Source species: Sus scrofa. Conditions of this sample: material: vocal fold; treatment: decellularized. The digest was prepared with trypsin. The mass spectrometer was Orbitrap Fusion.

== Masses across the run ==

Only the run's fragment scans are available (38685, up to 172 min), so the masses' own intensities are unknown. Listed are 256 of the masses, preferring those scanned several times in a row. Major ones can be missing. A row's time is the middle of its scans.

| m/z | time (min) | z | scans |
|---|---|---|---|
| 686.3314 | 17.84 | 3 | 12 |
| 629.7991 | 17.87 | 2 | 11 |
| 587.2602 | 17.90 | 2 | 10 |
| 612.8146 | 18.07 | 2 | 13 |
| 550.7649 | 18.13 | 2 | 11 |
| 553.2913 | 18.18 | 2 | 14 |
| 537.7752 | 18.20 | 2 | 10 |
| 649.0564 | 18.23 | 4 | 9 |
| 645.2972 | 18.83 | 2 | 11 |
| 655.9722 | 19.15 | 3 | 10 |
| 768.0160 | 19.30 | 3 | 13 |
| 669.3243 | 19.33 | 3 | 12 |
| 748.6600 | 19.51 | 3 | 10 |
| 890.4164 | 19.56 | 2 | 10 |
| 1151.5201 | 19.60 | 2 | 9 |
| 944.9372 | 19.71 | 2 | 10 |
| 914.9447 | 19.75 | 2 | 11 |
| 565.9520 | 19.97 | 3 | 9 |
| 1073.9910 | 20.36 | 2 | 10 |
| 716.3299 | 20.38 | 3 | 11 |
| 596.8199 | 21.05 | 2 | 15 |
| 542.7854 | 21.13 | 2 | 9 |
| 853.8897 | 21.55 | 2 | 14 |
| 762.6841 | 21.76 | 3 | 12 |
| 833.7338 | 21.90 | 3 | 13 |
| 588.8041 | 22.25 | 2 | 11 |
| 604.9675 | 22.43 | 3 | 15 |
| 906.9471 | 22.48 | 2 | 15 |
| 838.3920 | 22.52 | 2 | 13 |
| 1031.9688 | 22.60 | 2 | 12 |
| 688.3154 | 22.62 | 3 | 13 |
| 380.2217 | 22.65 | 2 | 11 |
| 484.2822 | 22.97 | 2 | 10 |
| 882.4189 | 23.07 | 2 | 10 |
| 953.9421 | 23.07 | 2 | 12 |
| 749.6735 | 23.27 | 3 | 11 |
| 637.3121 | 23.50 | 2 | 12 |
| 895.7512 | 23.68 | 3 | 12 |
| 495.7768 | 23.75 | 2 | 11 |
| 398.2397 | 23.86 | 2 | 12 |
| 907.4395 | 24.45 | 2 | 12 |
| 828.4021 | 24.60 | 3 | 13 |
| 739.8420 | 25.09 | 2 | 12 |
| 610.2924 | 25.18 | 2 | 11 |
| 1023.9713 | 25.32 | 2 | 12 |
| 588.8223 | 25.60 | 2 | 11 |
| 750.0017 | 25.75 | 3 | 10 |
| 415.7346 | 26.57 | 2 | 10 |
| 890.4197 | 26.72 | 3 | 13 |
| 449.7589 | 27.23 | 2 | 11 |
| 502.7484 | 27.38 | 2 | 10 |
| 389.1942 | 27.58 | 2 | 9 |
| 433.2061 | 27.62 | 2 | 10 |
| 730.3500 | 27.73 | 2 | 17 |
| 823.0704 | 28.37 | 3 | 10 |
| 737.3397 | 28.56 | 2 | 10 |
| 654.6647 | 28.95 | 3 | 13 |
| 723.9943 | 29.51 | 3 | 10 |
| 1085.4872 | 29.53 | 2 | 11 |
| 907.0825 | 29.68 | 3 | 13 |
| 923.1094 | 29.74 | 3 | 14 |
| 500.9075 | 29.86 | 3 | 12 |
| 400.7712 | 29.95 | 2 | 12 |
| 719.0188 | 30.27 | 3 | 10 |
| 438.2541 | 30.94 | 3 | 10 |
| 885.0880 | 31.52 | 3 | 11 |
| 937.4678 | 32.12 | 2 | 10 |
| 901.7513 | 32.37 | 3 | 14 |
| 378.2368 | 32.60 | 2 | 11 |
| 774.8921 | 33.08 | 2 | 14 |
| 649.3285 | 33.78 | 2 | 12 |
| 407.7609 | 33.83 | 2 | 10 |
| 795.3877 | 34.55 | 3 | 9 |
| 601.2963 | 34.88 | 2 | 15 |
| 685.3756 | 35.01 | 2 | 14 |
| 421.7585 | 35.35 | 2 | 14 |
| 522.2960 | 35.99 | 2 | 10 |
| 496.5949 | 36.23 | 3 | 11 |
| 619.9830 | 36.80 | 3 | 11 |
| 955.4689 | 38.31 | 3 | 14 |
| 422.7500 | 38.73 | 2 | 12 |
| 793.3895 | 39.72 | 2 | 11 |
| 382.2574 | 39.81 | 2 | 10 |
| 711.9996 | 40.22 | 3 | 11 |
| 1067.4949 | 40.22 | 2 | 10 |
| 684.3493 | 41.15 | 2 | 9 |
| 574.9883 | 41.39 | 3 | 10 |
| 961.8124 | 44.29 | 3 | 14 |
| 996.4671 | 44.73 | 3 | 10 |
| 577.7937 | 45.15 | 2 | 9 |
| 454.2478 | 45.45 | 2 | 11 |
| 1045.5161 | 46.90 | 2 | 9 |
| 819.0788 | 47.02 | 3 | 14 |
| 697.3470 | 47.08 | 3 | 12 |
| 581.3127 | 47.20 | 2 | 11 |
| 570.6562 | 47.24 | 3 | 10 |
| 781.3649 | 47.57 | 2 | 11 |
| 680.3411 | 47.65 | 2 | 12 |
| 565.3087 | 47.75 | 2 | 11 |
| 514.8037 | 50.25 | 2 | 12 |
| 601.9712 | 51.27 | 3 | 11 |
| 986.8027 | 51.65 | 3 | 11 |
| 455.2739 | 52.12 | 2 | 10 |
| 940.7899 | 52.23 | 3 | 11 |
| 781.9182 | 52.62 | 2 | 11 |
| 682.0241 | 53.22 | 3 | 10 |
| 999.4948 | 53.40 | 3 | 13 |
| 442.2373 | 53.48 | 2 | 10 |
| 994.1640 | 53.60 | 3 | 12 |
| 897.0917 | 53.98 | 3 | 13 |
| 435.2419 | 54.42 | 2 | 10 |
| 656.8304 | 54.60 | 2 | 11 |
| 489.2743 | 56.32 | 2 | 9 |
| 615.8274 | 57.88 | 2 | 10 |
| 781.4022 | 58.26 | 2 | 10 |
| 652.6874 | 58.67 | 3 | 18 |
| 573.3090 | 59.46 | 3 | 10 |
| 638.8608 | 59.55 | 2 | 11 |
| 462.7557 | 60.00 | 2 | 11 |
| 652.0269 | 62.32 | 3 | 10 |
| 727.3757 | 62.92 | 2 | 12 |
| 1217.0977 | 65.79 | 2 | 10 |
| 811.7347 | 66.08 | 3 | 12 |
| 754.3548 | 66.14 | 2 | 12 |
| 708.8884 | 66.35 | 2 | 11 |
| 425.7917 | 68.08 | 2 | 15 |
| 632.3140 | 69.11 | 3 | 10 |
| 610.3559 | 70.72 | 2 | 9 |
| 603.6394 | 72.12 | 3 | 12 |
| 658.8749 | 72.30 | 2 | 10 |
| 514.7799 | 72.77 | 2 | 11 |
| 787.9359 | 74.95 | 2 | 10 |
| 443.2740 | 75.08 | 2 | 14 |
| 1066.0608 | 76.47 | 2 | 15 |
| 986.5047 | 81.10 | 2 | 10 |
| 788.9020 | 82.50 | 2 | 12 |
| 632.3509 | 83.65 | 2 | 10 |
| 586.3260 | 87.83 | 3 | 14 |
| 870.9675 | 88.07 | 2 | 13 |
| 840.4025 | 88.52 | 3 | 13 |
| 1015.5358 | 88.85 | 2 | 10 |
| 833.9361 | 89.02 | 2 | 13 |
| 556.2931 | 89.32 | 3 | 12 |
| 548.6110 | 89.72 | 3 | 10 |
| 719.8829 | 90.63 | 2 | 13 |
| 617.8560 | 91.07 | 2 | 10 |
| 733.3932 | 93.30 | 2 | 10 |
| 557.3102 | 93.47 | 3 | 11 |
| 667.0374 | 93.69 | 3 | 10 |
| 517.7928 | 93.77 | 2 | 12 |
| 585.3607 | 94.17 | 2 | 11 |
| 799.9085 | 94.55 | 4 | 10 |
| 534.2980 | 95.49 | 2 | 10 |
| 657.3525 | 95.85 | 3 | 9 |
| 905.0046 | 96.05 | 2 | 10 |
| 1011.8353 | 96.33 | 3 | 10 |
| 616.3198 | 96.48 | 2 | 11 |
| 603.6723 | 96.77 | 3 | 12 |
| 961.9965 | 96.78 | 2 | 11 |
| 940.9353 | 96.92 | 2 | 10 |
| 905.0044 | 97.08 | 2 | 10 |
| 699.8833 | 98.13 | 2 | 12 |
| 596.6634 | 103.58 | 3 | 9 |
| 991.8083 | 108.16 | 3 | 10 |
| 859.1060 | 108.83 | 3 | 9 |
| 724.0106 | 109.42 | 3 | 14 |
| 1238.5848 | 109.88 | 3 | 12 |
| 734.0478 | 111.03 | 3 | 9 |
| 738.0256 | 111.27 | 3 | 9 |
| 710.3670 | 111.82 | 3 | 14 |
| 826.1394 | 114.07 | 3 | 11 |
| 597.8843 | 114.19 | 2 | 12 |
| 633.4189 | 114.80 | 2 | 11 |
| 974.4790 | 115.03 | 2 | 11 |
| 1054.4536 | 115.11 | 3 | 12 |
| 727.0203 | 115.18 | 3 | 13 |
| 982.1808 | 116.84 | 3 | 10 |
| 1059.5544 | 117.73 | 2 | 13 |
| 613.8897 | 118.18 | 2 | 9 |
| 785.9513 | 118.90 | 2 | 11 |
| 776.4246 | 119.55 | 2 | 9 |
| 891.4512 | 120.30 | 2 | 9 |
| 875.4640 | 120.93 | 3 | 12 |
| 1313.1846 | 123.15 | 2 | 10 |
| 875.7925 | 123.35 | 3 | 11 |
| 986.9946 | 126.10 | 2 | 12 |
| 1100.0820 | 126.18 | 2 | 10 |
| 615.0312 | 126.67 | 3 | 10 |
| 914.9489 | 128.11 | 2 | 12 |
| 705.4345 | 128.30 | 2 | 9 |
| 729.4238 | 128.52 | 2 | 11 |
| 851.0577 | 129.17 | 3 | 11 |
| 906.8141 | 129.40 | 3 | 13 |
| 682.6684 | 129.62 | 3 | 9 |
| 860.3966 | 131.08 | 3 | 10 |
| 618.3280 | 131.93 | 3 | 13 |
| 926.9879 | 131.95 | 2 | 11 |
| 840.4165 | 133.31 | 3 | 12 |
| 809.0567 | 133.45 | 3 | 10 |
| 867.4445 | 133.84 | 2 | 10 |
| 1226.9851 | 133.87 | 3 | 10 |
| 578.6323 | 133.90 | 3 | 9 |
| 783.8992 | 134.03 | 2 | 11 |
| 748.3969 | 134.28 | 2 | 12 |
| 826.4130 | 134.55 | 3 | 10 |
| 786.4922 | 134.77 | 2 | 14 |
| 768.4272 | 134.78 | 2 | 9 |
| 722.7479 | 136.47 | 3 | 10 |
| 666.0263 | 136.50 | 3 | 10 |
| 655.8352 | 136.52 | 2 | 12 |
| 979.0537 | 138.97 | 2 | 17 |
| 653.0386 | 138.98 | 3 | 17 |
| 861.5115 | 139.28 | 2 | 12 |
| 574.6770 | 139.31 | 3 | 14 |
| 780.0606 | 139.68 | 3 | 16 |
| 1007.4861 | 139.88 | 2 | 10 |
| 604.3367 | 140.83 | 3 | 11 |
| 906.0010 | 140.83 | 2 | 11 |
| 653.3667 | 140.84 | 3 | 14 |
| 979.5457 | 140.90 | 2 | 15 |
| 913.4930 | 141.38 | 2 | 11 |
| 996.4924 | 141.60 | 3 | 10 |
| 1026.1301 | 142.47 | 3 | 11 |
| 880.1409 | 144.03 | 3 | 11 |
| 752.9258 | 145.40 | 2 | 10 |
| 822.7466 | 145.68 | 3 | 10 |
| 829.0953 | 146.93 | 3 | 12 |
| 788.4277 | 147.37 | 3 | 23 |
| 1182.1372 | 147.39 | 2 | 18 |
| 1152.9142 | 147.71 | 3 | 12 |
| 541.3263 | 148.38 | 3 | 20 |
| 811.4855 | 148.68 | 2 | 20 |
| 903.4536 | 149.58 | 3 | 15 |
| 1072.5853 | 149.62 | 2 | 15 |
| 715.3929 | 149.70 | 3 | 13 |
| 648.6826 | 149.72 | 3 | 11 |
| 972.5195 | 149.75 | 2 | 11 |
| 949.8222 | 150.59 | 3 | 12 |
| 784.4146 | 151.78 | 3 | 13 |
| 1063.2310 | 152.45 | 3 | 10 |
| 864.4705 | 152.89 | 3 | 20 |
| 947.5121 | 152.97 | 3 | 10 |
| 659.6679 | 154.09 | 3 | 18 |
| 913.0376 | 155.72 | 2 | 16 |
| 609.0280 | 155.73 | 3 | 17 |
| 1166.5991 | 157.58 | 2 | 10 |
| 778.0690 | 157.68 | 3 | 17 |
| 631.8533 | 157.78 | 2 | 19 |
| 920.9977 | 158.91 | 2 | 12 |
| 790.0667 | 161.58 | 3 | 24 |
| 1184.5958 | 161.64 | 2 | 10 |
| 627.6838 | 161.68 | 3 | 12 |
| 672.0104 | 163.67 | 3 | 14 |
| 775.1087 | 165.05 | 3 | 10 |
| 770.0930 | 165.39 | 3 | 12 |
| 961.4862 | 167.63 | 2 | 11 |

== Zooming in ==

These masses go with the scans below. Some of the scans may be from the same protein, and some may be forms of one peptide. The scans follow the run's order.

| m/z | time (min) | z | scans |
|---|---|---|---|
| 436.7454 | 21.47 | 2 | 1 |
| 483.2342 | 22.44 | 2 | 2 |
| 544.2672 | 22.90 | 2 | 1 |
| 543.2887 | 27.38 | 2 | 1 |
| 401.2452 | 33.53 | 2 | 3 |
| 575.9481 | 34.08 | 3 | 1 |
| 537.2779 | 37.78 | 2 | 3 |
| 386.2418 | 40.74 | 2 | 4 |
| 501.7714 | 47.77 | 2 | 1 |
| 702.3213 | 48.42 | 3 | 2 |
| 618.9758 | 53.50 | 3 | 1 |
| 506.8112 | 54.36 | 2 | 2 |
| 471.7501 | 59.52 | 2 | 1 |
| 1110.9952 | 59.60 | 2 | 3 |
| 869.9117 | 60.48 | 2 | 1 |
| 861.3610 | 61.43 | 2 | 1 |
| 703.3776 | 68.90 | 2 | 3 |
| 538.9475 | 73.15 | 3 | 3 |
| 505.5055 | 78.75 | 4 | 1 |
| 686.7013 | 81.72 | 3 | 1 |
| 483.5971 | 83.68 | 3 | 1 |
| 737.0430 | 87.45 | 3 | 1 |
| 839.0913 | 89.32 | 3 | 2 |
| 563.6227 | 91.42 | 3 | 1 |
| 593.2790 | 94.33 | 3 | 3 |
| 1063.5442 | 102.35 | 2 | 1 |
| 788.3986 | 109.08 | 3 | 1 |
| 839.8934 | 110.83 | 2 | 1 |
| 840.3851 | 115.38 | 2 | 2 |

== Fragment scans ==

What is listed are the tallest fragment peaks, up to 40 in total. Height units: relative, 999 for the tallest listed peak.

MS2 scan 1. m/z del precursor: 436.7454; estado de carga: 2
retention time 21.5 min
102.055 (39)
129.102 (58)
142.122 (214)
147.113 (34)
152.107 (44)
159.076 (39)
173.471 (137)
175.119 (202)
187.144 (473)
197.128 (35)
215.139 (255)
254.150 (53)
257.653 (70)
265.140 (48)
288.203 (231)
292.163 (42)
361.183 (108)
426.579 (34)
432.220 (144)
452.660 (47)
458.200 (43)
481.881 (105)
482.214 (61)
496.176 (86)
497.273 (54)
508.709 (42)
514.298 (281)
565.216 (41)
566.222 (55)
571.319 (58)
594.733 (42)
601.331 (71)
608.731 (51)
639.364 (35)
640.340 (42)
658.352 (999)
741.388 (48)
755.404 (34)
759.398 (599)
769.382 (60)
Ion assignments: 102.055 (imm(E)); 159.076 (internal TG); 175.119 (y1); 187.144 (a2); 197.128 (b2-H2O); 215.139 (b2); 254.150 (b3-H2O); 257.653 (y4++); 288.203 (y2); 292.163 (y5-H2O++); 497.273 (y4-NH3); 514.298 (y4); 601.331 (y5); 640.340 (y6-H2O); 658.352 (y6); 741.388 (y7-H2O); 759.398 (y7)
Peptide: ITGSPEIR [0.99]

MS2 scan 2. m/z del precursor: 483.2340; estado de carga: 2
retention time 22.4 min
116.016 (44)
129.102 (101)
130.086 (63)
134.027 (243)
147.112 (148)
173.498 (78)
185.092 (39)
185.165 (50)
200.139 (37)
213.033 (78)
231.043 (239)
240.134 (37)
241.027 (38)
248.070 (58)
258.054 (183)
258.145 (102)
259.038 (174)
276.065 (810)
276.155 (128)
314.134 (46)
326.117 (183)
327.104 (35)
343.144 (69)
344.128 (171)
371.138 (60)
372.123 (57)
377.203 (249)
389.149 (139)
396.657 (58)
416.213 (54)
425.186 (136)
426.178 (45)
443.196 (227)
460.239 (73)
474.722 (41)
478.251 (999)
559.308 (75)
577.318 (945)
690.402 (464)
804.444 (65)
Ion assignments: 129.102 (y1-H2O); 130.086 (y1-NH3); 134.027 (a1); 147.112 (y1); 248.070 (a2); 258.054 (b2-H2O); 258.145 (y2-H2O); 259.038 (b2-NH3); 276.065 (b2); 276.155 (y2); 371.138 (b3-H2O); 372.123 (b3-NH3); 377.203 (y3); 389.149 (b3); 460.239 (y4-H2O); 474.722 (p-NH3++); 478.251 (y4); 559.308 (y5-H2O); 577.318 (y5); 690.402 (y6); 804.444 (y7)
Peptide: C[+58.0055]NIVTTEK [0.99]

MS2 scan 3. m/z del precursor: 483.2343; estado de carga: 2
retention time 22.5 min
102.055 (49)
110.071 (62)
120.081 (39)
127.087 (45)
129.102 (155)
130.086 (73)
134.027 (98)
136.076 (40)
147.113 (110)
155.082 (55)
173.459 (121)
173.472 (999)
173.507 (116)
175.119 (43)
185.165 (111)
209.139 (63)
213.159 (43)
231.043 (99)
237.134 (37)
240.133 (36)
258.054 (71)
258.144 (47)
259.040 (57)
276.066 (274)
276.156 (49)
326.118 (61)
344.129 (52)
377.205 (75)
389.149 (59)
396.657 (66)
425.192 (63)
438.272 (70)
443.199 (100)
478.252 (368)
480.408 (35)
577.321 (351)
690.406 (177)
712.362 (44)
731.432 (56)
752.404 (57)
Same precursor as scan 2 and at about the same time. Shared peaks include scan 2's b2, b3, y1, y2, y3, y4, y5 and y6.
Ion assignments: 102.055 (imm(E)); 129.102 (y1-H2O); 130.086 (y1-NH3); 134.027 (a1); 147.113 (y1); 258.054 (b2-H2O); 258.144 (y2-H2O); 259.040 (b2-NH3); 276.066 (b2); 276.156 (y2); 377.205 (y3); 389.149 (b3); 478.252 (y4); 577.321 (y5); 690.406 (y6)
Peptide: C[+58.0055]NIVTTEK [0.99]

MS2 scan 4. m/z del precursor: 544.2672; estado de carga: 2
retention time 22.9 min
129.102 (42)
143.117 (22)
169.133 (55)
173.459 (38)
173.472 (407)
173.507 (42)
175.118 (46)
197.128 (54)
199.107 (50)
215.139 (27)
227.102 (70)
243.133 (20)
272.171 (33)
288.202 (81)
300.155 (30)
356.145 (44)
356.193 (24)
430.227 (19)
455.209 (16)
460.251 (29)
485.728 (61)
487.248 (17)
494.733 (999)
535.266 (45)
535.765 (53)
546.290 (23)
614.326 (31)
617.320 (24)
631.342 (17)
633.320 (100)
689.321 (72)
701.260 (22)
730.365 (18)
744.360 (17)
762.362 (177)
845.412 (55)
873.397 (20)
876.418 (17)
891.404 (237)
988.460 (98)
Ion assignments: 169.133 (a2); 175.118 (y1); 197.128 (b2); 199.107 (internal PE-CO); 215.139 (internal EL-CO); 227.102 (internal PE); 243.133 (internal EL); 288.202 (y2); 356.145 (internal PEE); 455.209 (b4); 485.728 (y8-H2O++); 494.733 (y8++); 535.266 (p-H2O++); 535.765 (p-H2O++ 13C); 546.290 (y4); 633.320 (y5); 701.260 (internal PEESEE); 744.360 (y6-H2O); 762.362 (y6); 873.397 (y7-H2O); 891.404 (y7); 988.460 (y8)
Peptide: VPEESEELR [0.99]

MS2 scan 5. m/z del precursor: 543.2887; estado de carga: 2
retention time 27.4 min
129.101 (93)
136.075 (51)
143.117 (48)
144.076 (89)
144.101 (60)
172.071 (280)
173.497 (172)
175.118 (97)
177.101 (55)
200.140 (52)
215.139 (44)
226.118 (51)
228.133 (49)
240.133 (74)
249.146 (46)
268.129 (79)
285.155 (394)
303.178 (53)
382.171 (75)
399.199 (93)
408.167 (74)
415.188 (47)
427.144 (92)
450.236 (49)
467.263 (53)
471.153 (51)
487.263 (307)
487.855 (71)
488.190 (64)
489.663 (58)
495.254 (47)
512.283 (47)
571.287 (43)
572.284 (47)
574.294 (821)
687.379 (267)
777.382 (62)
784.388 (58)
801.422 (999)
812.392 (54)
Ion assignments: 144.076 (a2); 172.071 (b2); 175.118 (y1); 200.140 (internal IN-CO); 228.133 (internal IN); 268.129 (b3-NH3); 285.155 (b3); 303.178 (y2); 382.171 (b4-NH3); 399.199 (b4); 487.263 (y4); 495.254 (b5-NH3); 512.283 (b5); 574.294 (y5); 687.379 (y6); 784.388 (y7-NH3); 801.422 (y7)
Peptide: NGINISPSQR [0.99]

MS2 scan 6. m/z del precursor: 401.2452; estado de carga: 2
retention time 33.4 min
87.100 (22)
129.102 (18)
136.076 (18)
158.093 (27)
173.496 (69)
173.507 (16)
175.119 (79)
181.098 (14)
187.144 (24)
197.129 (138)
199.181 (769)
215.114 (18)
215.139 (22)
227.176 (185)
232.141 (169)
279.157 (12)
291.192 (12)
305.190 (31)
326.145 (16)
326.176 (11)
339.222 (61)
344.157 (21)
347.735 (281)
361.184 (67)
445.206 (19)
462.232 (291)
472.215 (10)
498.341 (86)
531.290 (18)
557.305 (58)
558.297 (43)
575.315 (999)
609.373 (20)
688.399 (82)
Ion assignments: 158.093 (y1-NH3); 175.119 (y1); 187.144 (internal LT-CO); 197.129 (internal LT-H2O); 199.181 (a2); 215.114 (y2-NH3); 215.139 (internal LT); 227.176 (b2); 232.141 (y2); 279.157 (y5-H2O++); 344.157 (y3-NH3); 361.184 (y3); 445.206 (y4-NH3); 462.232 (y4); 557.305 (y5-H2O); 575.315 (y5); 688.399 (y6)
Peptide: LILTEGR [0.98]

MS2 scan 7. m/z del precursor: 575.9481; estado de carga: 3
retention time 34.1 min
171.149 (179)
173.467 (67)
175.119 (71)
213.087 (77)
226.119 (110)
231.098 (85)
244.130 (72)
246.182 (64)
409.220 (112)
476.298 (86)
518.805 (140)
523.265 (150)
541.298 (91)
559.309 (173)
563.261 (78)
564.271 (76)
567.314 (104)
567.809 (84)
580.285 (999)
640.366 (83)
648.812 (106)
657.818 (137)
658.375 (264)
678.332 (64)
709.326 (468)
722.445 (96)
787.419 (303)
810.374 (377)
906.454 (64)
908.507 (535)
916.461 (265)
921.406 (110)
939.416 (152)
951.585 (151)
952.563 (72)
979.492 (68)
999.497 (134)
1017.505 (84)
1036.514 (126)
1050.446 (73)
Ion assignments: 175.119 (y1); 213.087 (internal ET-H2O); 231.098 (internal ET); 409.220 (y3); 523.265 (y4); 541.298 (b5-H2O); 559.309 (b5); 563.261 (y5-NH3); 580.285 (y5); 640.366 (b6-H2O); 658.375 (b6); 709.326 (y6); 787.419 (b7); 810.374 (y7); 916.461 (b8); 921.406 (y8-H2O); 939.416 (y8); 999.497 (b9-H2O); 1017.505 (b9); 1050.446 (y9-H2O)
Peptide: KLSETVEETEGNSFR [0.99]

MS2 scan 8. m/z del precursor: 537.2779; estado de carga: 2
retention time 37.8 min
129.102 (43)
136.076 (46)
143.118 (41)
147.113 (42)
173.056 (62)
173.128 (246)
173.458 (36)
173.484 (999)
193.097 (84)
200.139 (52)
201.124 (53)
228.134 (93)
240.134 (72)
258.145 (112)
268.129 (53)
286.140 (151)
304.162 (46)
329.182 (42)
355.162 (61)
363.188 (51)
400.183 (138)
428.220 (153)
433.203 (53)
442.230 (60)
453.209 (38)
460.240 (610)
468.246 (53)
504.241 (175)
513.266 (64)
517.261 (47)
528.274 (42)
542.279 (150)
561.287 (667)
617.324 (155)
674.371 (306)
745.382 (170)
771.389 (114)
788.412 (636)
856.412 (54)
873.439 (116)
Ion assignments: 129.102 (y1-H2O); 147.113 (y1); 173.056 (b2); 200.139 (internal LN-CO); 228.134 (internal LN); 258.145 (a3); 268.129 (b3-H2O); 286.140 (b3); 329.182 (internal NIT); 363.188 (y3); 400.183 (b4); 442.230 (y4-H2O); 460.240 (y4); 513.266 (b5); 528.274 (p-H2O++); 561.287 (y5); 674.371 (y6); 771.389 (y7-NH3); 788.412 (y7)
Peptide: DGLNITPSEK [0.99]

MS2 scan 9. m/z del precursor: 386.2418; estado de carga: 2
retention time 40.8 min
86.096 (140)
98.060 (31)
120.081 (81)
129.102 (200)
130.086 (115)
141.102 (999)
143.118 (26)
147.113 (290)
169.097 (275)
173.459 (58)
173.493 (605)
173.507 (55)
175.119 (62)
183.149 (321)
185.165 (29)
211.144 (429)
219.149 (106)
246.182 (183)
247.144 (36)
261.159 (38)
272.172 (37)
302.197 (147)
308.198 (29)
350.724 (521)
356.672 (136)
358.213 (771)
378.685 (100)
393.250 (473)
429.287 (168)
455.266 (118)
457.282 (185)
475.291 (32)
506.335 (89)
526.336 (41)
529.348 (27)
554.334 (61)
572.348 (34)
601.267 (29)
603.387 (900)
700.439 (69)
Ion assignments: 86.096 (imm(L/I)); 120.081 (imm(F)); 129.102 (y1-H2O); 130.086 (y1-NH3); 141.102 (a2); 147.113 (y1); 169.097 (b2); 183.149 (internal PI-CO); 211.144 (internal PI); 219.149 (internal FV-CO); 246.182 (y2); 247.144 (internal FV); 261.159 (internal IF); 302.197 (y5++); 308.198 (internal PPI); 350.724 (y6++); 358.213 (internal PIF); 393.250 (y3); 455.266 (internal PPIF); 457.282 (internal PIFV); 506.335 (y4); 554.334 (internal PPIFV); 603.387 (y5); 700.439 (y6)
Peptide: APPIFVK [0.99]

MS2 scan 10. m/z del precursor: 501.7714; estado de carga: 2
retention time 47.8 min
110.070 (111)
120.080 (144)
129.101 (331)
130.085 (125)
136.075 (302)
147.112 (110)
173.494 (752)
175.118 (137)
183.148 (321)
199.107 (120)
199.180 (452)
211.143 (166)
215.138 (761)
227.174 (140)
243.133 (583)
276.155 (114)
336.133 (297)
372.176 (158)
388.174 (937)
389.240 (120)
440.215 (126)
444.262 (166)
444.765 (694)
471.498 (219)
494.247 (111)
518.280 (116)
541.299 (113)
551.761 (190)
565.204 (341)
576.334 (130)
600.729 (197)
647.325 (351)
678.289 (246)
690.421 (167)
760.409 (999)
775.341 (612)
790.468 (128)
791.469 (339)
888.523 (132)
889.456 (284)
Ion assignments: 129.101 (y1-H2O); 130.085 (y1-NH3); 147.112 (y1); 215.138 (a2); 243.133 (b2); 276.155 (y2); 372.176 (internal EIE); 389.240 (y3); 518.280 (y4); 647.325 (y5); 760.409 (y6); 889.456 (y7)
Peptide: LEIEEIEK [0.99]

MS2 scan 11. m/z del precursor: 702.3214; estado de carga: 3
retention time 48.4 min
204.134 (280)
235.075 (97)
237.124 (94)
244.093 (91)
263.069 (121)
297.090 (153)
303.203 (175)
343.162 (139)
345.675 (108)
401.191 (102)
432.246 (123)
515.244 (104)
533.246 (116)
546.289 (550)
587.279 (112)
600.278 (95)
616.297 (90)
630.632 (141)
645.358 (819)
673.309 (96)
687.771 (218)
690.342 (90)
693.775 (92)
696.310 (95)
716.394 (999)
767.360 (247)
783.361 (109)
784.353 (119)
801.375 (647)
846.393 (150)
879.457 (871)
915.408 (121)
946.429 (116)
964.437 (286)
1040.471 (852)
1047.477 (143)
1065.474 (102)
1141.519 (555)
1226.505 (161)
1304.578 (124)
Ion assignments: 204.134 (y2); 235.075 (internal TC[+58.0055]-CO); 244.093 (internal NE); 263.069 (internal TC[+58.0055]); 303.203 (y3); 343.162 (internal VNE); 401.191 (b8++); 432.246 (y4); 515.244 (b5); 533.246 (b10++); 546.289 (y5); 616.297 (b6); 645.358 (y6); 673.309 (b7); 716.394 (y7); 783.361 (b8-H2O); 784.353 (b8-NH3); 801.375 (b8); 879.457 (y8); 946.429 (b9-H2O); 964.437 (b9); 1040.471 (y9); 1047.477 (b10-H2O); 1141.519 (y10); 1226.505 (b11); 1304.578 (y11)
Peptide: VDKGDTGQYTC[+58.0055]YAVNEVGK [0.99]

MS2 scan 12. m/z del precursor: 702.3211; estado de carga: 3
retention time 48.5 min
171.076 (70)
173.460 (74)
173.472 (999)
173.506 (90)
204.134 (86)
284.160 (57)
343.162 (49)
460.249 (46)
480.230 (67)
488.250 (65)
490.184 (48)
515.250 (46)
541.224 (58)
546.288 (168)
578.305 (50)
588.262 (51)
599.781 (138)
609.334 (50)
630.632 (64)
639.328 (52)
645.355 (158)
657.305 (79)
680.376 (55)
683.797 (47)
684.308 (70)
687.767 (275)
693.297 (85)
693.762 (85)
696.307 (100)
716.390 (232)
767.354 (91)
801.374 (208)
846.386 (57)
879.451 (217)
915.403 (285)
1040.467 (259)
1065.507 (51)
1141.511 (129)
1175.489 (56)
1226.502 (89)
The same precursor as scan 11 and at about the same time. Shared peaks include scan 11's b11, y2, y5, y6, y7, y8, y9 and y10.
Ion assignments: 204.134 (y2); 343.162 (internal VNE); 515.250 (b5); 546.288 (y5); 645.355 (y6); 696.307 (p-H2O+++); 716.390 (y7); 801.374 (b8); 879.451 (y8); 1040.467 (y9); 1141.511 (y10); 1226.502 (b11)
Peptide: VDKGDTGQYTC[+58.0055]YAVNEVGK [0.99]

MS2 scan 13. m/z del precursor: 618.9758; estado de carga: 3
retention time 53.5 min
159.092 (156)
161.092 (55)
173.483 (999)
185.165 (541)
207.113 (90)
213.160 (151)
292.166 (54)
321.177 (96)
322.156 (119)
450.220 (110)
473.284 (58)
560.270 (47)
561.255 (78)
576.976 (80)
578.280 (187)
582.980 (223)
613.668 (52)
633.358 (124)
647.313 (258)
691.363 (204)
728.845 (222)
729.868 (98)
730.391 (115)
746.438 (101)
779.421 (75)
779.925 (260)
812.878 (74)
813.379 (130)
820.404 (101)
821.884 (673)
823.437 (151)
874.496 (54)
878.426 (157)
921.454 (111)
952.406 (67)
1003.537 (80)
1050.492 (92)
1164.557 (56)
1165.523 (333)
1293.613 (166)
Ion assignments: 159.092 (imm(W)); 161.092 (y3++); 185.165 (a2); 213.160 (b2); 292.166 (internal YK); 321.177 (y3); 450.220 (y4); 560.270 (y5-H2O); 561.255 (y5-NH3); 578.280 (y5); 647.313 (y11++); 691.363 (y6); 728.845 (y12++); 812.878 (y13-H2O++); 813.379 (y13-NH3++); 820.404 (y7); 821.884 (y13++); 878.426 (y14++); 921.454 (y8); 1050.492 (y9); 1164.557 (b9); 1165.523 (y10); 1293.613 (y11)
Peptide: VLWYKDETEIQESSK [0.99]

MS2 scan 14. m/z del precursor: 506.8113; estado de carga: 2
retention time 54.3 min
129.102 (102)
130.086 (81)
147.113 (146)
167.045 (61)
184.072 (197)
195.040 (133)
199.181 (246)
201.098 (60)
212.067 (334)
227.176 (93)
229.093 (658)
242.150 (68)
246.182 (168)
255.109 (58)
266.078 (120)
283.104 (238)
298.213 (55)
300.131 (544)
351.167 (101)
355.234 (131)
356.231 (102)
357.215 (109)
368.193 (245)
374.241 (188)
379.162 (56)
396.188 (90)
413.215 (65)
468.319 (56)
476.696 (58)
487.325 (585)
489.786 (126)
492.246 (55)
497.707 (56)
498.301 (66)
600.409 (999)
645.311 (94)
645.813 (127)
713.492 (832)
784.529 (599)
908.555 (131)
Ion assignments: 129.102 (y1-H2O); 130.086 (y1-NH3); 147.113 (y1); 199.181 (internal LL-CO); 201.098 (a2); 212.067 (b2-NH3); 227.176 (internal LL); 229.093 (b2); 242.150 (internal LQ); 246.182 (y2); 283.104 (b3-NH3); 298.213 (internal ALL); 300.131 (b3); 355.234 (internal LLQ); 356.231 (y3-H2O); 357.215 (y3-NH3); 374.241 (y3); 396.188 (b4-NH3); 413.215 (b4); 468.319 (internal LLLQ); 487.325 (y4); 498.301 (p-NH3++); 600.409 (y5); 713.492 (y6); 784.529 (y7)
Peptide: NNALLLQVK [0.99]

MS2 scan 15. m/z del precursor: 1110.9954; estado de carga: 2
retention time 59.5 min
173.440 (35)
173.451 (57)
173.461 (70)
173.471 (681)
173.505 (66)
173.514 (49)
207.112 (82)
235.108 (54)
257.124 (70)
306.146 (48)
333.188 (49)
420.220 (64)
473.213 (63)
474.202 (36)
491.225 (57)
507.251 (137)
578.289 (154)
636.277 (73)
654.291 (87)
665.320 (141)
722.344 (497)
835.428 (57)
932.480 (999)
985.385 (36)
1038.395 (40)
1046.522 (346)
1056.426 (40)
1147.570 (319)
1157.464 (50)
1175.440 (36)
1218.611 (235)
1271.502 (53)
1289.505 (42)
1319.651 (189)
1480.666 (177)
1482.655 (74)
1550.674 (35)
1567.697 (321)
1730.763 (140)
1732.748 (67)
Ion assignments: 207.112 (a2); 235.108 (b2); 257.124 (internal AGQ); 306.146 (b3); 333.188 (y3); 420.220 (y4); 473.213 (b5-H2O); 474.202 (b5-NH3); 491.225 (b5); 507.251 (y5); 578.289 (y6); 636.277 (b6-H2O); 654.291 (b6); 665.320 (y7); 722.344 (y8); 835.428 (y9); 932.480 (y10); 1046.522 (y11); 1147.570 (y12); 1157.464 (b11-H2O); 1218.611 (y13); 1271.502 (b12-H2O); 1289.505 (b12); 1319.651 (y14); 1480.666 (y15); 1550.674 (y16-NH3); 1567.697 (y16); 1730.763 (y17)
Peptide: SFAGQYSC[+58.0055]TATNPIGSASSSAR [0.99]

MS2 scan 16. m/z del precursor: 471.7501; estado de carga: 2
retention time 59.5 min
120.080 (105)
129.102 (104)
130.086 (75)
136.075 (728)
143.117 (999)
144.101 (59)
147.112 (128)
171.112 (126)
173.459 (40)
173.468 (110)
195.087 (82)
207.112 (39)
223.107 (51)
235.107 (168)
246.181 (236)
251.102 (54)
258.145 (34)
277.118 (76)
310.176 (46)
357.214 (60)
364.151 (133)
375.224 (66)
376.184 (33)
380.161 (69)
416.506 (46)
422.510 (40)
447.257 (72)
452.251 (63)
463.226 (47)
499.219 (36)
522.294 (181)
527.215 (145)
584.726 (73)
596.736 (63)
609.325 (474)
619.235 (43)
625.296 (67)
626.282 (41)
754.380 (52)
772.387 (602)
Ion assignments: 120.080 (imm(F)); 129.102 (y1-H2O); 130.086 (y1-NH3); 136.075 (imm(Y)); 143.117 (a2); 147.112 (y1); 171.112 (b2); 207.112 (internal SF-CO); 223.107 (internal YS-CO); 235.107 (internal SF); 246.181 (y2); 251.102 (internal YS); 277.118 (internal FE); 357.214 (y3-H2O); 364.151 (internal SFE); 375.224 (y3); 376.184 (internal FEV); 522.294 (y4); 527.215 (internal YSFE); 609.325 (y5); 754.380 (y6-H2O); 772.387 (y6)
Peptide: GLYSFEVK [0.99]

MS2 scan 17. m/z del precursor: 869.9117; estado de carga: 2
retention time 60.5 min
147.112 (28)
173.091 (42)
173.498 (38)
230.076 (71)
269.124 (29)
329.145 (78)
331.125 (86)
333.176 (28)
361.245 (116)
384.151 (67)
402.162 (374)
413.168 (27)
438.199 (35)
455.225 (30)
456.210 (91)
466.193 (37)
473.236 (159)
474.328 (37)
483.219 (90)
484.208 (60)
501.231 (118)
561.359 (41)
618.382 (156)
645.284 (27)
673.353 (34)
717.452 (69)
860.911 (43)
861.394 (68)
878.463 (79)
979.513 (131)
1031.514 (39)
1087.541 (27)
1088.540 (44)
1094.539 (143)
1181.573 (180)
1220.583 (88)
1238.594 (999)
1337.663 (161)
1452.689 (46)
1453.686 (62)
Ion assignments: 147.112 (y1); 173.091 (b2); 230.076 (internal ND); 269.124 (b3-H2O); 329.145 (internal NDV); 331.125 (internal TND); 361.245 (y3); 384.151 (b4-H2O); 402.162 (b4); 473.236 (a5); 474.328 (y4); 483.219 (b5-H2O); 484.208 (b5-NH3); 501.231 (b5); 561.359 (y5); 618.382 (y6); 645.284 (b7); 717.452 (y7); 860.911 (p-H2O++); 861.394 (p-NH3++); 878.463 (y8); 979.513 (y9); 1094.539 (y10); 1181.573 (y11); 1220.583 (y12-H2O); 1238.594 (y12); 1337.663 (y13); 1452.689 (y14); 1453.686 (y14 13C)
Peptide: ATNDVGSDTC[+58.0055]VGSITLK [0.99]

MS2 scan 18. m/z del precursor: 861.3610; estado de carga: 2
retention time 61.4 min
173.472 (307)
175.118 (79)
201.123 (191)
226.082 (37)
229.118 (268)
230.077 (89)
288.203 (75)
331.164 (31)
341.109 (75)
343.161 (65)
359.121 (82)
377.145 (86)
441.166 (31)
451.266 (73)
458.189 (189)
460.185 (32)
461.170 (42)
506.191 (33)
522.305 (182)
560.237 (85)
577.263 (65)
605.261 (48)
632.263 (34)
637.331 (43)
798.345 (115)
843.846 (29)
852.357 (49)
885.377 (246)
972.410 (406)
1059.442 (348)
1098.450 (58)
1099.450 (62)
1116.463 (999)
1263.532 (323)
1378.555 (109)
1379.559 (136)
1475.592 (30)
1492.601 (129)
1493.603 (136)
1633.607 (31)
Ion assignments: 175.118 (y1); 201.123 (a2); 229.118 (b2); 230.077 (internal ND); 288.203 (y2); 341.109 (internal END-H2O); 343.161 (b3); 359.121 (internal END); 377.145 (internal NDF); 441.166 (b4-NH3); 451.266 (y3); 458.189 (b4); 506.191 (internal ENDF); 522.305 (y4); 577.263 (a5); 605.261 (b5); 632.263 (y11++); 637.331 (y5); 798.345 (y6); 885.377 (y7); 972.410 (y8); 1059.442 (y9); 1098.450 (y10-H2O); 1099.450 (y10-H2O 13C); 1116.463 (y10); 1263.532 (y11); 1378.555 (y12); 1379.559 (y12 13C); 1492.601 (y13); 1493.603 (y13 13C)
Peptide: VENDFGSSSC[+58.0055]DAYLR as its M+1 isotope [0.99]

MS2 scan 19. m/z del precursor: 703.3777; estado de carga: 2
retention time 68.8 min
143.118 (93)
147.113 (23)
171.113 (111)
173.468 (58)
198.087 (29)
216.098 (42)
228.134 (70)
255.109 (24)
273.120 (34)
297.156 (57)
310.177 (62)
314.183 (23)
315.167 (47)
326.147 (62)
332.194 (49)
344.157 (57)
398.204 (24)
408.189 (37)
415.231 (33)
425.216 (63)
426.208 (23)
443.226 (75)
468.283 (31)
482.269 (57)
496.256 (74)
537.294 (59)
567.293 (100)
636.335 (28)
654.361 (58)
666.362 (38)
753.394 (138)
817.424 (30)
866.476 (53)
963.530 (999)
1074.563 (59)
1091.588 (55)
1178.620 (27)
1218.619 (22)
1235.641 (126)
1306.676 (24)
Ion assignments: 143.118 (a2); 147.113 (y1); 171.113 (b2); 198.087 (internal SQ-H2O); 216.098 (internal SQ); 228.134 (b3); 255.109 (internal GSQ-H2O); 273.120 (internal GSQ); 297.156 (b4-H2O); 310.177 (y2); 315.167 (b4); 344.157 (internal AGSQ); 415.231 (a5); 425.216 (b5-H2O); 443.226 (b5); 468.283 (internal PISVA); 482.269 (y8++); 496.256 (y3); 537.294 (y9-H2O++); 567.293 (y4); 636.335 (b7-NH3); 654.361 (internal PISVAW); 666.362 (y5); 753.394 (y6); 866.476 (y7); 963.530 (y8); 1074.563 (y9-NH3); 1091.588 (y9); 1178.620 (y10); 1218.619 (y11-NH3); 1235.641 (y11); 1306.676 (y12)
Peptide: VAGSQPISVAWYK [0.99]

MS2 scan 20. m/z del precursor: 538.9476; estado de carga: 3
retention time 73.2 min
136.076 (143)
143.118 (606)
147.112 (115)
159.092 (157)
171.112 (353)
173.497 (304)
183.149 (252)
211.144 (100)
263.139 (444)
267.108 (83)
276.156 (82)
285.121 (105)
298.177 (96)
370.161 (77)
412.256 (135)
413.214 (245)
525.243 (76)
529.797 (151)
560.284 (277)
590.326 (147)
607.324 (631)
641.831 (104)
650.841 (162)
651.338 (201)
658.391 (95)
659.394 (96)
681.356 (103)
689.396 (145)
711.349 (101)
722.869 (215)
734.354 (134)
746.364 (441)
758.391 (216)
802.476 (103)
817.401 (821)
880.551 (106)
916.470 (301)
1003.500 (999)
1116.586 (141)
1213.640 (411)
Ion assignments: 143.118 (a2); 147.112 (y1); 159.092 (imm(W)); 171.112 (b2); 183.149 (internal PI-CO); 211.144 (internal PI); 267.108 (internal HE); 276.156 (y2); 298.177 (internal SPI); 413.214 (y3); 560.284 (y4); 607.324 (y10++); 641.831 (y11-H2O++); 650.841 (y11++); 651.338 (y11++ 13C); 681.356 (b8-H2O); 722.869 (y13++); 746.364 (y5); 758.391 (y14++); 817.401 (y6); 916.470 (y7); 1003.500 (y8); 1116.586 (y9); 1213.640 (y10)
Peptide: VAGSSPISVAWFHEK [0.99]

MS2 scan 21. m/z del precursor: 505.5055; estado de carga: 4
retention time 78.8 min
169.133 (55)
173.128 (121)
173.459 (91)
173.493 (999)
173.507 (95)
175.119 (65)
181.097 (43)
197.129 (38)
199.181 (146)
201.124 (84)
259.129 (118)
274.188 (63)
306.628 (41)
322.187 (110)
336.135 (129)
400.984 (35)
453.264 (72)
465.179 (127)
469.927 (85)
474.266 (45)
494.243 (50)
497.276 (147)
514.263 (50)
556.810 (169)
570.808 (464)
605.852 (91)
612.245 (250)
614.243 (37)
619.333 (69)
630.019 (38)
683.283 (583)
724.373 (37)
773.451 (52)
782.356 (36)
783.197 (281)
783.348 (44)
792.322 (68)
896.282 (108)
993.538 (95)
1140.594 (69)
Ion assignments: 169.133 (internal PV-CO); 175.119 (y1); 197.129 (internal PV); 306.628 (y4++); 336.135 (y2); 465.179 (y3); 469.927 (b13+++); 497.276 (b9++); 570.808 (b10++); 612.245 (y4); 619.333 (b11++); 683.283 (y5); 782.356 (y6); 993.538 (b9)
Peptide: LKDVHETLGFPVAFEC[+58.0055]R [0.99]

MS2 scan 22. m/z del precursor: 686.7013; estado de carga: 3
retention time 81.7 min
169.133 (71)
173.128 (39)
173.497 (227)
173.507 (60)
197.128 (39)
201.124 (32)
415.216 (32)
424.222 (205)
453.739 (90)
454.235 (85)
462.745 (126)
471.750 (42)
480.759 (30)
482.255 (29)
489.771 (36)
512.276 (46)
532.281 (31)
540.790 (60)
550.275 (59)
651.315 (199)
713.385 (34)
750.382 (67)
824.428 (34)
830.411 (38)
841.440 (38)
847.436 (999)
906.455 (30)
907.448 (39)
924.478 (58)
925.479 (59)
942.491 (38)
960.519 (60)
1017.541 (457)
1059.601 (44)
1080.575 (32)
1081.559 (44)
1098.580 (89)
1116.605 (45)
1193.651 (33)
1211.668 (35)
Ion assignments: 169.133 (internal PV-CO); 173.128 (internal TV-CO); 197.128 (internal PV); 201.124 (internal TV); 415.216 (y7-H2O++); 424.222 (y7++); 462.745 (b8-H2O++); 471.750 (b8++); 480.759 (y8++); 512.276 (b9-H2O++); 540.790 (b10-H2O++); 651.315 (y5); 713.385 (b6); 750.382 (y6); 830.411 (y7-NH3); 841.440 (b7); 847.436 (y7); 924.478 (b8-H2O); 925.479 (b8-H2O 13C); 942.491 (b8); 960.519 (y8); 1017.541 (y9); 1080.575 (b10-H2O); 1081.559 (b10-NH3); 1098.580 (b10); 1116.605 (y10); 1193.651 (b11-H2O); 1211.668 (b11)
Peptide: QLKDVEQTVGLPVTLTC[+58.0055]R [0.99]

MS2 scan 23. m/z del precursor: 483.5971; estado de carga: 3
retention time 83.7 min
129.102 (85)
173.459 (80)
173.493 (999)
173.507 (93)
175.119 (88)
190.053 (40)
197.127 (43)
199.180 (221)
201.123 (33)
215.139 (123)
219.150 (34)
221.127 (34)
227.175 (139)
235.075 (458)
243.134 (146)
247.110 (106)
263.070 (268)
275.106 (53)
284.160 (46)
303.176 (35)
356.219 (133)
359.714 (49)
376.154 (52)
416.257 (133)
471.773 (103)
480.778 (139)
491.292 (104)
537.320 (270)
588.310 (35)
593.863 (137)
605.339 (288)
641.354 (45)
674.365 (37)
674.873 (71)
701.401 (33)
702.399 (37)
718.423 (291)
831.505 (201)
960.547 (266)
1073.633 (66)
Ion assignments: 175.119 (y1); 199.180 (internal IL-CO); 215.139 (internal LE-CO); 227.175 (internal IL); 235.075 (a2); 243.134 (internal LE); 247.110 (internal C[+58.0055]I-CO); 263.070 (b2); 275.106 (internal C[+58.0055]I); 303.176 (y5++); 356.219 (internal ILE); 359.714 (y6++); 376.154 (b3); 416.257 (y7++); 471.773 (y8-H2O++); 480.778 (y8++); 491.292 (y4); 537.320 (y9++); 588.310 (y5-NH3); 593.863 (y10++); 605.339 (y5); 674.365 (y11++); 701.401 (y6-NH3); 718.423 (y6); 831.505 (y7); 960.547 (y8); 1073.633 (y9)
Peptide: TC[+58.0055]ILEILNSTKR [0.99]

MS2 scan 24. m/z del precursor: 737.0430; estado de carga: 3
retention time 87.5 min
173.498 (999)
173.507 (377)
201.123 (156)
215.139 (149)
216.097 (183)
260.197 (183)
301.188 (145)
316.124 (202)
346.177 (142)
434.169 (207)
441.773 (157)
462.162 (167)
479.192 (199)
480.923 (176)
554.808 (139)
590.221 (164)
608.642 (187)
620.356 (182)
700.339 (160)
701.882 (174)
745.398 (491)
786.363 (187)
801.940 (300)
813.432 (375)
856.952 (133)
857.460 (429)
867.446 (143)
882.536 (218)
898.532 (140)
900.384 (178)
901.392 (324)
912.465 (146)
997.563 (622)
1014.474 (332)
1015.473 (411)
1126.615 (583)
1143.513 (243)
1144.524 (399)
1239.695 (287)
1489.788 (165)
Ion assignments: 201.123 (internal IS); 215.139 (internal LT); 260.197 (y2); 316.124 (b4); 441.773 (y8++); 462.162 (b5-NH3); 479.192 (b5); 554.808 (y10-H2O++); 590.221 (b6-NH3); 620.356 (y11++); 701.882 (y12++); 745.398 (y13++); 801.940 (y14++); 856.952 (y15-H2O++); 857.460 (y15-NH3++); 882.536 (y8); 997.563 (y9); 1126.615 (y10); 1239.695 (y11); 1489.788 (y13)
Peptide: SGGNYQISYLEN[+0.9840]SAHLTILK [0.99]

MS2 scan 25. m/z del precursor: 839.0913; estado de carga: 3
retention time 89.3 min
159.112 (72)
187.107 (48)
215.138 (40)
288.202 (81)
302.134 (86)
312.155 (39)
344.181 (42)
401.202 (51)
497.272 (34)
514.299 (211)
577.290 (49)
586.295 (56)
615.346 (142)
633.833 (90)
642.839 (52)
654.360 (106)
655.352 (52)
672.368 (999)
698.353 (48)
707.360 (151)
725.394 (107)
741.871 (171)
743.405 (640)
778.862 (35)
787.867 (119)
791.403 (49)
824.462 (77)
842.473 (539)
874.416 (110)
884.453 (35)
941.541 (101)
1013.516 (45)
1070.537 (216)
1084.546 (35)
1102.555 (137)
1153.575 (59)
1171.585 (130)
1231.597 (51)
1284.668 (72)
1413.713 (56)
Ion assignments: 159.112 (a2); 187.107 (b2); 215.138 (internal TL); 288.202 (y2); 302.134 (b3); 312.155 (internal DPV); 344.181 (internal TLE); 401.202 (b4); 497.272 (y4-NH3); 514.299 (y4); 577.290 (b11-H2O++); 586.295 (b11++); 615.346 (y5); 633.833 (b12-H2O++); 642.839 (b12++); 654.360 (y6-H2O); 672.368 (y6); 698.353 (b13-H2O++); 707.360 (b13++); 725.394 (y7-H2O); 743.405 (y7); 778.862 (b14-H2O++); 787.867 (b14++); 824.462 (y8-H2O); 842.473 (y8); 874.416 (b8); 941.541 (y9); 1070.537 (b10); 1084.546 (y10-H2O); 1102.555 (y10); 1153.575 (b11-H2O); 1171.585 (b11); 1231.597 (y11); 1284.668 (b12); 1413.713 (b13)
Peptide: SVDVTEKDPVTLEC[+58.0055]VVAGTPELR [0.99]

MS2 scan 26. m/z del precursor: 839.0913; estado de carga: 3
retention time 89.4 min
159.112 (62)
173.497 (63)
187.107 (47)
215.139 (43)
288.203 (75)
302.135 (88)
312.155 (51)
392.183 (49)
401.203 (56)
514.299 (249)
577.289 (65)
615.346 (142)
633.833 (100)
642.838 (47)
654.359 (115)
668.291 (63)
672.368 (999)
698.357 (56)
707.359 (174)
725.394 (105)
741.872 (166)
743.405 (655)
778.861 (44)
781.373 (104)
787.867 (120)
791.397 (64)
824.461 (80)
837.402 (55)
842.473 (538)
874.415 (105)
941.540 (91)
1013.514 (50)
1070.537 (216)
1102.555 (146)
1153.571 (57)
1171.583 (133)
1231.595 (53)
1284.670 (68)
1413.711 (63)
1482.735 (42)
The same precursor as scan 25 and at about the same time. Shared peaks include scan 25's y4, y5, y6, y7, y8, y9, y10 and y11.
Ion assignments: 159.112 (a2); 187.107 (b2); 215.139 (internal TL); 288.203 (y2); 302.135 (b3); 312.155 (internal DPV); 401.203 (b4); 514.299 (y4); 577.289 (b11-H2O++); 615.346 (y5); 633.833 (b12-H2O++); 642.838 (b12++); 654.359 (y6-H2O); 672.368 (y6); 698.357 (b13-H2O++); 707.359 (b13++); 725.394 (y7-H2O); 743.405 (y7); 778.861 (b14-H2O++); 787.867 (b14++); 824.461 (y8-H2O); 837.402 (b15++); 842.473 (y8); 874.415 (b8); 941.540 (y9); 1070.537 (b10); 1102.555 (y10); 1153.571 (b11-H2O); 1171.583 (b11); 1231.595 (y11); 1284.670 (b12); 1413.711 (b13)
Peptide: SVDVTEKDPVTLEC[+58.0055]VVAGTPELR [0.99]

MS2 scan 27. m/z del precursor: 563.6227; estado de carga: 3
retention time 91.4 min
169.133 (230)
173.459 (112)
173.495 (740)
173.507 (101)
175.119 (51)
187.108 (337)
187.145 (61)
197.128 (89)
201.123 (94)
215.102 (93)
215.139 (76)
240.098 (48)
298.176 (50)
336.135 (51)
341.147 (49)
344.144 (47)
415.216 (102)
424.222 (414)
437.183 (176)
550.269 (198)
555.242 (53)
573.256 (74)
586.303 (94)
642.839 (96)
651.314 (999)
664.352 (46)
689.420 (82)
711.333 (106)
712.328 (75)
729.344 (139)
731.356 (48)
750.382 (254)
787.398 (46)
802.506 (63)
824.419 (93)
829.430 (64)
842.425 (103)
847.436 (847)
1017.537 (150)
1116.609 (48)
Against scan 22, this peptide measures about 369.24 Da lighter. Recurring here: that scan's y5, y6, y7, y7++, y9 and y10. Moved by the same mass: scan 22's b6 to 344.144 (b3 here), b8 to 573.256 (b5 here), b10 to 729.344 (b7 here), b11 to 842.425 (b8 here).
Ion assignments: 169.133 (internal PV-CO); 175.119 (y1); 187.108 (a2); 187.145 (internal TL-CO); 197.128 (internal PV); 201.123 (internal TV); 215.102 (b2); 215.139 (internal TL); 298.176 (internal PVT); 336.135 (y2); 344.144 (b3); 415.216 (y7-H2O++); 424.222 (y7++); 437.183 (y3); 550.269 (y4); 555.242 (b5-H2O); 573.256 (b5); 651.314 (y5); 664.352 (y12-H2O++); 711.333 (b7-H2O); 729.344 (b7); 750.382 (y6); 824.419 (b8-H2O); 829.430 (y7-H2O); 842.425 (b8); 847.436 (y7); 1017.537 (y9); 1116.609 (y10)
Peptide: DVEQTVGLPVTLTC[+58.0055]R [0.99]

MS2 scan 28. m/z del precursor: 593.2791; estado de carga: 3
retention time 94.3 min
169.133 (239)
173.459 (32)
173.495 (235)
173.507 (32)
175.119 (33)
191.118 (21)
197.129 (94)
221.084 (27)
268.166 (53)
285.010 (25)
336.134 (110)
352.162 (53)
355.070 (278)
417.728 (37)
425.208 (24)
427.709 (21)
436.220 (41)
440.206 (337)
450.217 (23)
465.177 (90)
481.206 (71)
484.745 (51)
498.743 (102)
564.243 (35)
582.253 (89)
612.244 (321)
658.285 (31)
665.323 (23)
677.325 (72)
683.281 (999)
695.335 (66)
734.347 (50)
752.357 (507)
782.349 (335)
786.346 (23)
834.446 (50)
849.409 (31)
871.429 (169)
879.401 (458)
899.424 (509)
Compared with scan 21, this peptide measures about 241.18 Da lighter. Shared peaks include scan 21's y1, y2, y3, y4, y5 and y6. Shifted by that mass, divided by the ion's charge: that scan's b9 to 752.357 (b7 here), b10++ to 450.217 (b8++ here), b11++ to 498.743 (b9++ here).
Ion assignments: 169.133 (internal PV-CO); 175.119 (y1); 197.129 (internal PV); 268.166 (internal PVA); 336.134 (y2); 352.162 (b3); 440.206 (y7++); 450.217 (b8++); 465.177 (y3); 481.206 (b4); 498.743 (b9++); 564.243 (b5-H2O); 582.253 (b5); 612.244 (y4); 677.325 (b6-H2O); 683.281 (y5); 695.335 (b6); 734.347 (b7-H2O); 752.357 (b7); 782.349 (y6); 871.429 (a8); 879.401 (y7); 899.424 (b8)
Peptide: DVHETLGFPVAFEC[+58.0055]R [0.99]

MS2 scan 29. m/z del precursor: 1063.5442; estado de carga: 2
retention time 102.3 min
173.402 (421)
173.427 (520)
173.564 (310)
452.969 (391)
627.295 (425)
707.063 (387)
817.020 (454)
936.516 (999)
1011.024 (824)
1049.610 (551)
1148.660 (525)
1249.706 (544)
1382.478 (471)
Ion assignments: 936.516 (y8); 1049.610 (y9); 1148.660 (y10); 1249.706 (y11)
Peptide: GQC[+58.0055]SATASLTVLPLVEEPPR [0.60]; else something else [0.40]

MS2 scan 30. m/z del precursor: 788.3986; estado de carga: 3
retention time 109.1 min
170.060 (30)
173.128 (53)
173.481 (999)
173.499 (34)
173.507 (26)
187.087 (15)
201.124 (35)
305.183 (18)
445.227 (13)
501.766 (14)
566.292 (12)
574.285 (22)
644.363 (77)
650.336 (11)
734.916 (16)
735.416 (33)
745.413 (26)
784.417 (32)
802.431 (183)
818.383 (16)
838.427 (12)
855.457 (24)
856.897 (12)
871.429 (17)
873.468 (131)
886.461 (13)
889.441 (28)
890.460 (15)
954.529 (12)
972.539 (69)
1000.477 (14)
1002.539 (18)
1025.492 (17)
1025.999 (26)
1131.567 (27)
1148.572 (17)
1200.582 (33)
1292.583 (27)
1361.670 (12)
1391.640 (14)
Ion assignments: 173.128 (a2); 201.124 (b2); 305.183 (y3); 574.285 (b6); 644.363 (y6); 745.413 (y7); 784.417 (y8-H2O); 802.431 (y8); 838.427 (y16-NH3++); 855.457 (y9-H2O); 871.429 (b9-H2O); 873.468 (y9); 886.461 (y17-H2O++); 889.441 (b9); 954.529 (y10-H2O); 972.539 (y10); 1002.539 (b10); 1131.567 (b11); 1292.583 (b12); 1361.670 (y13); 1391.640 (b13)
Peptide: TVTTGNPFALEC[+58.0055]VVAGTPELSAK [0.99]

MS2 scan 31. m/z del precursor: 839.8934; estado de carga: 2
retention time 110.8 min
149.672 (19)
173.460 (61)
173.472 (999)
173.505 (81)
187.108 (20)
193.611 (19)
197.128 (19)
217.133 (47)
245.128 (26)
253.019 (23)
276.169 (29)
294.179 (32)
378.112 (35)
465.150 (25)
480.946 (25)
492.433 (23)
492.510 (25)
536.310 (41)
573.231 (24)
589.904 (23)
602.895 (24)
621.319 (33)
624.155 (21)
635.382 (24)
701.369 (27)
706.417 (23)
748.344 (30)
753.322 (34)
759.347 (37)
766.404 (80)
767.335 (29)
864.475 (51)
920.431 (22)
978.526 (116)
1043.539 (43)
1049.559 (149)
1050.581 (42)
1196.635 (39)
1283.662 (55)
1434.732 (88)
Ion assignments: 276.169 (y2-H2O); 294.179 (y2); 378.112 (b3-H2O); 465.150 (b4-H2O); 536.310 (y4); 635.382 (y5); 706.417 (y6); 864.475 (y8); 978.526 (y9); 1049.559 (y10); 1196.635 (y11); 1283.662 (y12)
Peptide: C[+58.0055]SFSFANGTAVLEFK [0.99]

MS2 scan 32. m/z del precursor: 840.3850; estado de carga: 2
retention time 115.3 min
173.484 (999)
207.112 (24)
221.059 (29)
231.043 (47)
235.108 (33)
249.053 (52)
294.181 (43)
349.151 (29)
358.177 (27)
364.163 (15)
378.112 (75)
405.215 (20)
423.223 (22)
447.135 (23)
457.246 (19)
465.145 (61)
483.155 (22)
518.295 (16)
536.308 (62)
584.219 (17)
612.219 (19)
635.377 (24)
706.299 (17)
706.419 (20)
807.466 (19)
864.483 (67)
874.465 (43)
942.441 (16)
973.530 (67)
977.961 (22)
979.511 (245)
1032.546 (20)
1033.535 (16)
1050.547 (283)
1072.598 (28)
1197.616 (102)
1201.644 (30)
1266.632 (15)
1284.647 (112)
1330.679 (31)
Against scan 31, the neutral mass is about 0.98 Da heavier. Recurring here: scan 31's y2, y4, y5, y6 and y8. Moved by the same mass: scan 31's y9 to 979.511, y10 to 1050.547, y11 to 1197.616, y12 to 1284.647.
Ion assignments: 207.112 (internal SF-CO); 221.059 (a2); 231.043 (b2-H2O); 235.108 (internal SF); 249.053 (b2); 294.181 (y2); 378.112 (b3-H2O); 405.215 (y3-H2O); 423.223 (y3); 465.145 (b4-H2O); 483.155 (b4); 518.295 (y4-H2O); 536.308 (y4); 612.219 (b5-H2O); 635.377 (y5); 706.419 (y6); 807.466 (y7); 864.483 (y8); 979.511 (y9); 1032.546 (y10-H2O); 1050.547 (y10); 1197.616 (y11); 1266.632 (y12-H2O); 1284.647 (y12)
Peptide: C[+58.0055]SFSFAN[+0.9840]GTAVLEFK [0.99]

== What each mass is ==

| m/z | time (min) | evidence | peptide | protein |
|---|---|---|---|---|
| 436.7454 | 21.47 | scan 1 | ITGSPEIR | Titin (A0A480SN35) |
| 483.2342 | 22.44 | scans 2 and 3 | C[+58.0055]NIVTTEK | Titin (A0A480SN35) |
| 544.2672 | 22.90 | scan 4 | VPEESEELR | a variant or close relative of Titin (A0A480SN35) |
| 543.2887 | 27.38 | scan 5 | NGINISPSQR | Titin (A0A480SN35) |
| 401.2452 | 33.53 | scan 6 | LILTEGR | Titin (A0A480SN35) |
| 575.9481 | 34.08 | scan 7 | KLSETVEETEGNSFR | Titin (A0A480SN35) |
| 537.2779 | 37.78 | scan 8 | DGLNITPSEK | Titin (A0A480SN35) |
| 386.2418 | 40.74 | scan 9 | APPIFVK | Titin (A0A480SN35) |
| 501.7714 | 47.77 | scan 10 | LEIEEIEK | Titin (A0A480SN35) |
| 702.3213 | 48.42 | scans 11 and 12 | VDKGDTGQYTC[+58.0055]YAVNEVGK | Titin (A0A480SN35) |
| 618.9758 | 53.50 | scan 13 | VLWYKDETEIQESSK | Titin (A0A480SN35) |
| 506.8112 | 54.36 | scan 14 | NNALLLQVK | Titin (A0A480SN35) |
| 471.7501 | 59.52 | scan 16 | GLYSFEVK | Titin (A0A480SN35) |
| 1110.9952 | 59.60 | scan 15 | SFAGQYSC[+58.0055]TATNPIGSASSSAR | Titin (A0A480SN35) |
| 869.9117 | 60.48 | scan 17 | ATNDVGSDTC[+58.0055]VGSITLK | Titin (A0A480SN35) |
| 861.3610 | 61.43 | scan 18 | VENDFGSSSC[+58.0055]DAYLR as its M+1 isotope | Titin (A0A480SN35) |
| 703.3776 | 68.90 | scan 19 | VAGSQPISVAWYK | Titin (A0A480SN35) |
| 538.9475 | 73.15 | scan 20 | VAGSSPISVAWFHEK | Titin (A0A480SN35) |
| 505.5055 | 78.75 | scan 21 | LKDVHETLGFPVAFEC[+58.0055]R | Titin (A0A480SN35) |
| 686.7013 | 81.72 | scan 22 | QLKDVEQTVGLPVTLTC[+58.0055]R | Titin (A0A480SN35) |
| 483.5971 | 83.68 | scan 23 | TC[+58.0055]ILEILNSTKR | Titin (A0A480SN35) |
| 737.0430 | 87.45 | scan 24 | SGGNYQISYLEN[+0.9840]SAHLTILK | Titin (A0A480SN35) |
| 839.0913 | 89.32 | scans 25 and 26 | SVDVTEKDPVTLEC[+58.0055]VVAGTPELR | Titin (A0A480SN35) |
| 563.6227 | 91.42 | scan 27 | DVEQTVGLPVTLTC[+58.0055]R | Titin (A0A480SN35) |
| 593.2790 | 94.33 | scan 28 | DVHETLGFPVAFEC[+58.0055]R | Titin (A0A480SN35) |
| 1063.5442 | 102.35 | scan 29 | GQC[+58.0055]SATASLTVLPLVEEPPR (uncertain) | a variant or close relative of Titin (A0A480SN35), if the peptide is right |
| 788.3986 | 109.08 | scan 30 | TVTTGNPFALEC[+58.0055]VVAGTPELSAK | Titin (A0A480SN35) |
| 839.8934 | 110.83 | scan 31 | C[+58.0055]SFSFANGTAVLEFK | Titin (A0A480SN35) |
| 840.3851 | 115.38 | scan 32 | C[+58.0055]SFSFAN[+0.9840]GTAVLEFK | Titin (A0A480SN35) |

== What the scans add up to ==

- Scans 1, 2, 3, 4, 5, 6, 7, 8, 9, 10, 11, 12, 13, 14, 15, 16, 17, 18, 19, 20, 21, 22, 23, 24, 25, 26, 27, 28, 30, 31 and 32: 27 peptides of Titin (A0A480SN35) or of its close relatives. Scan 29 may belong here too.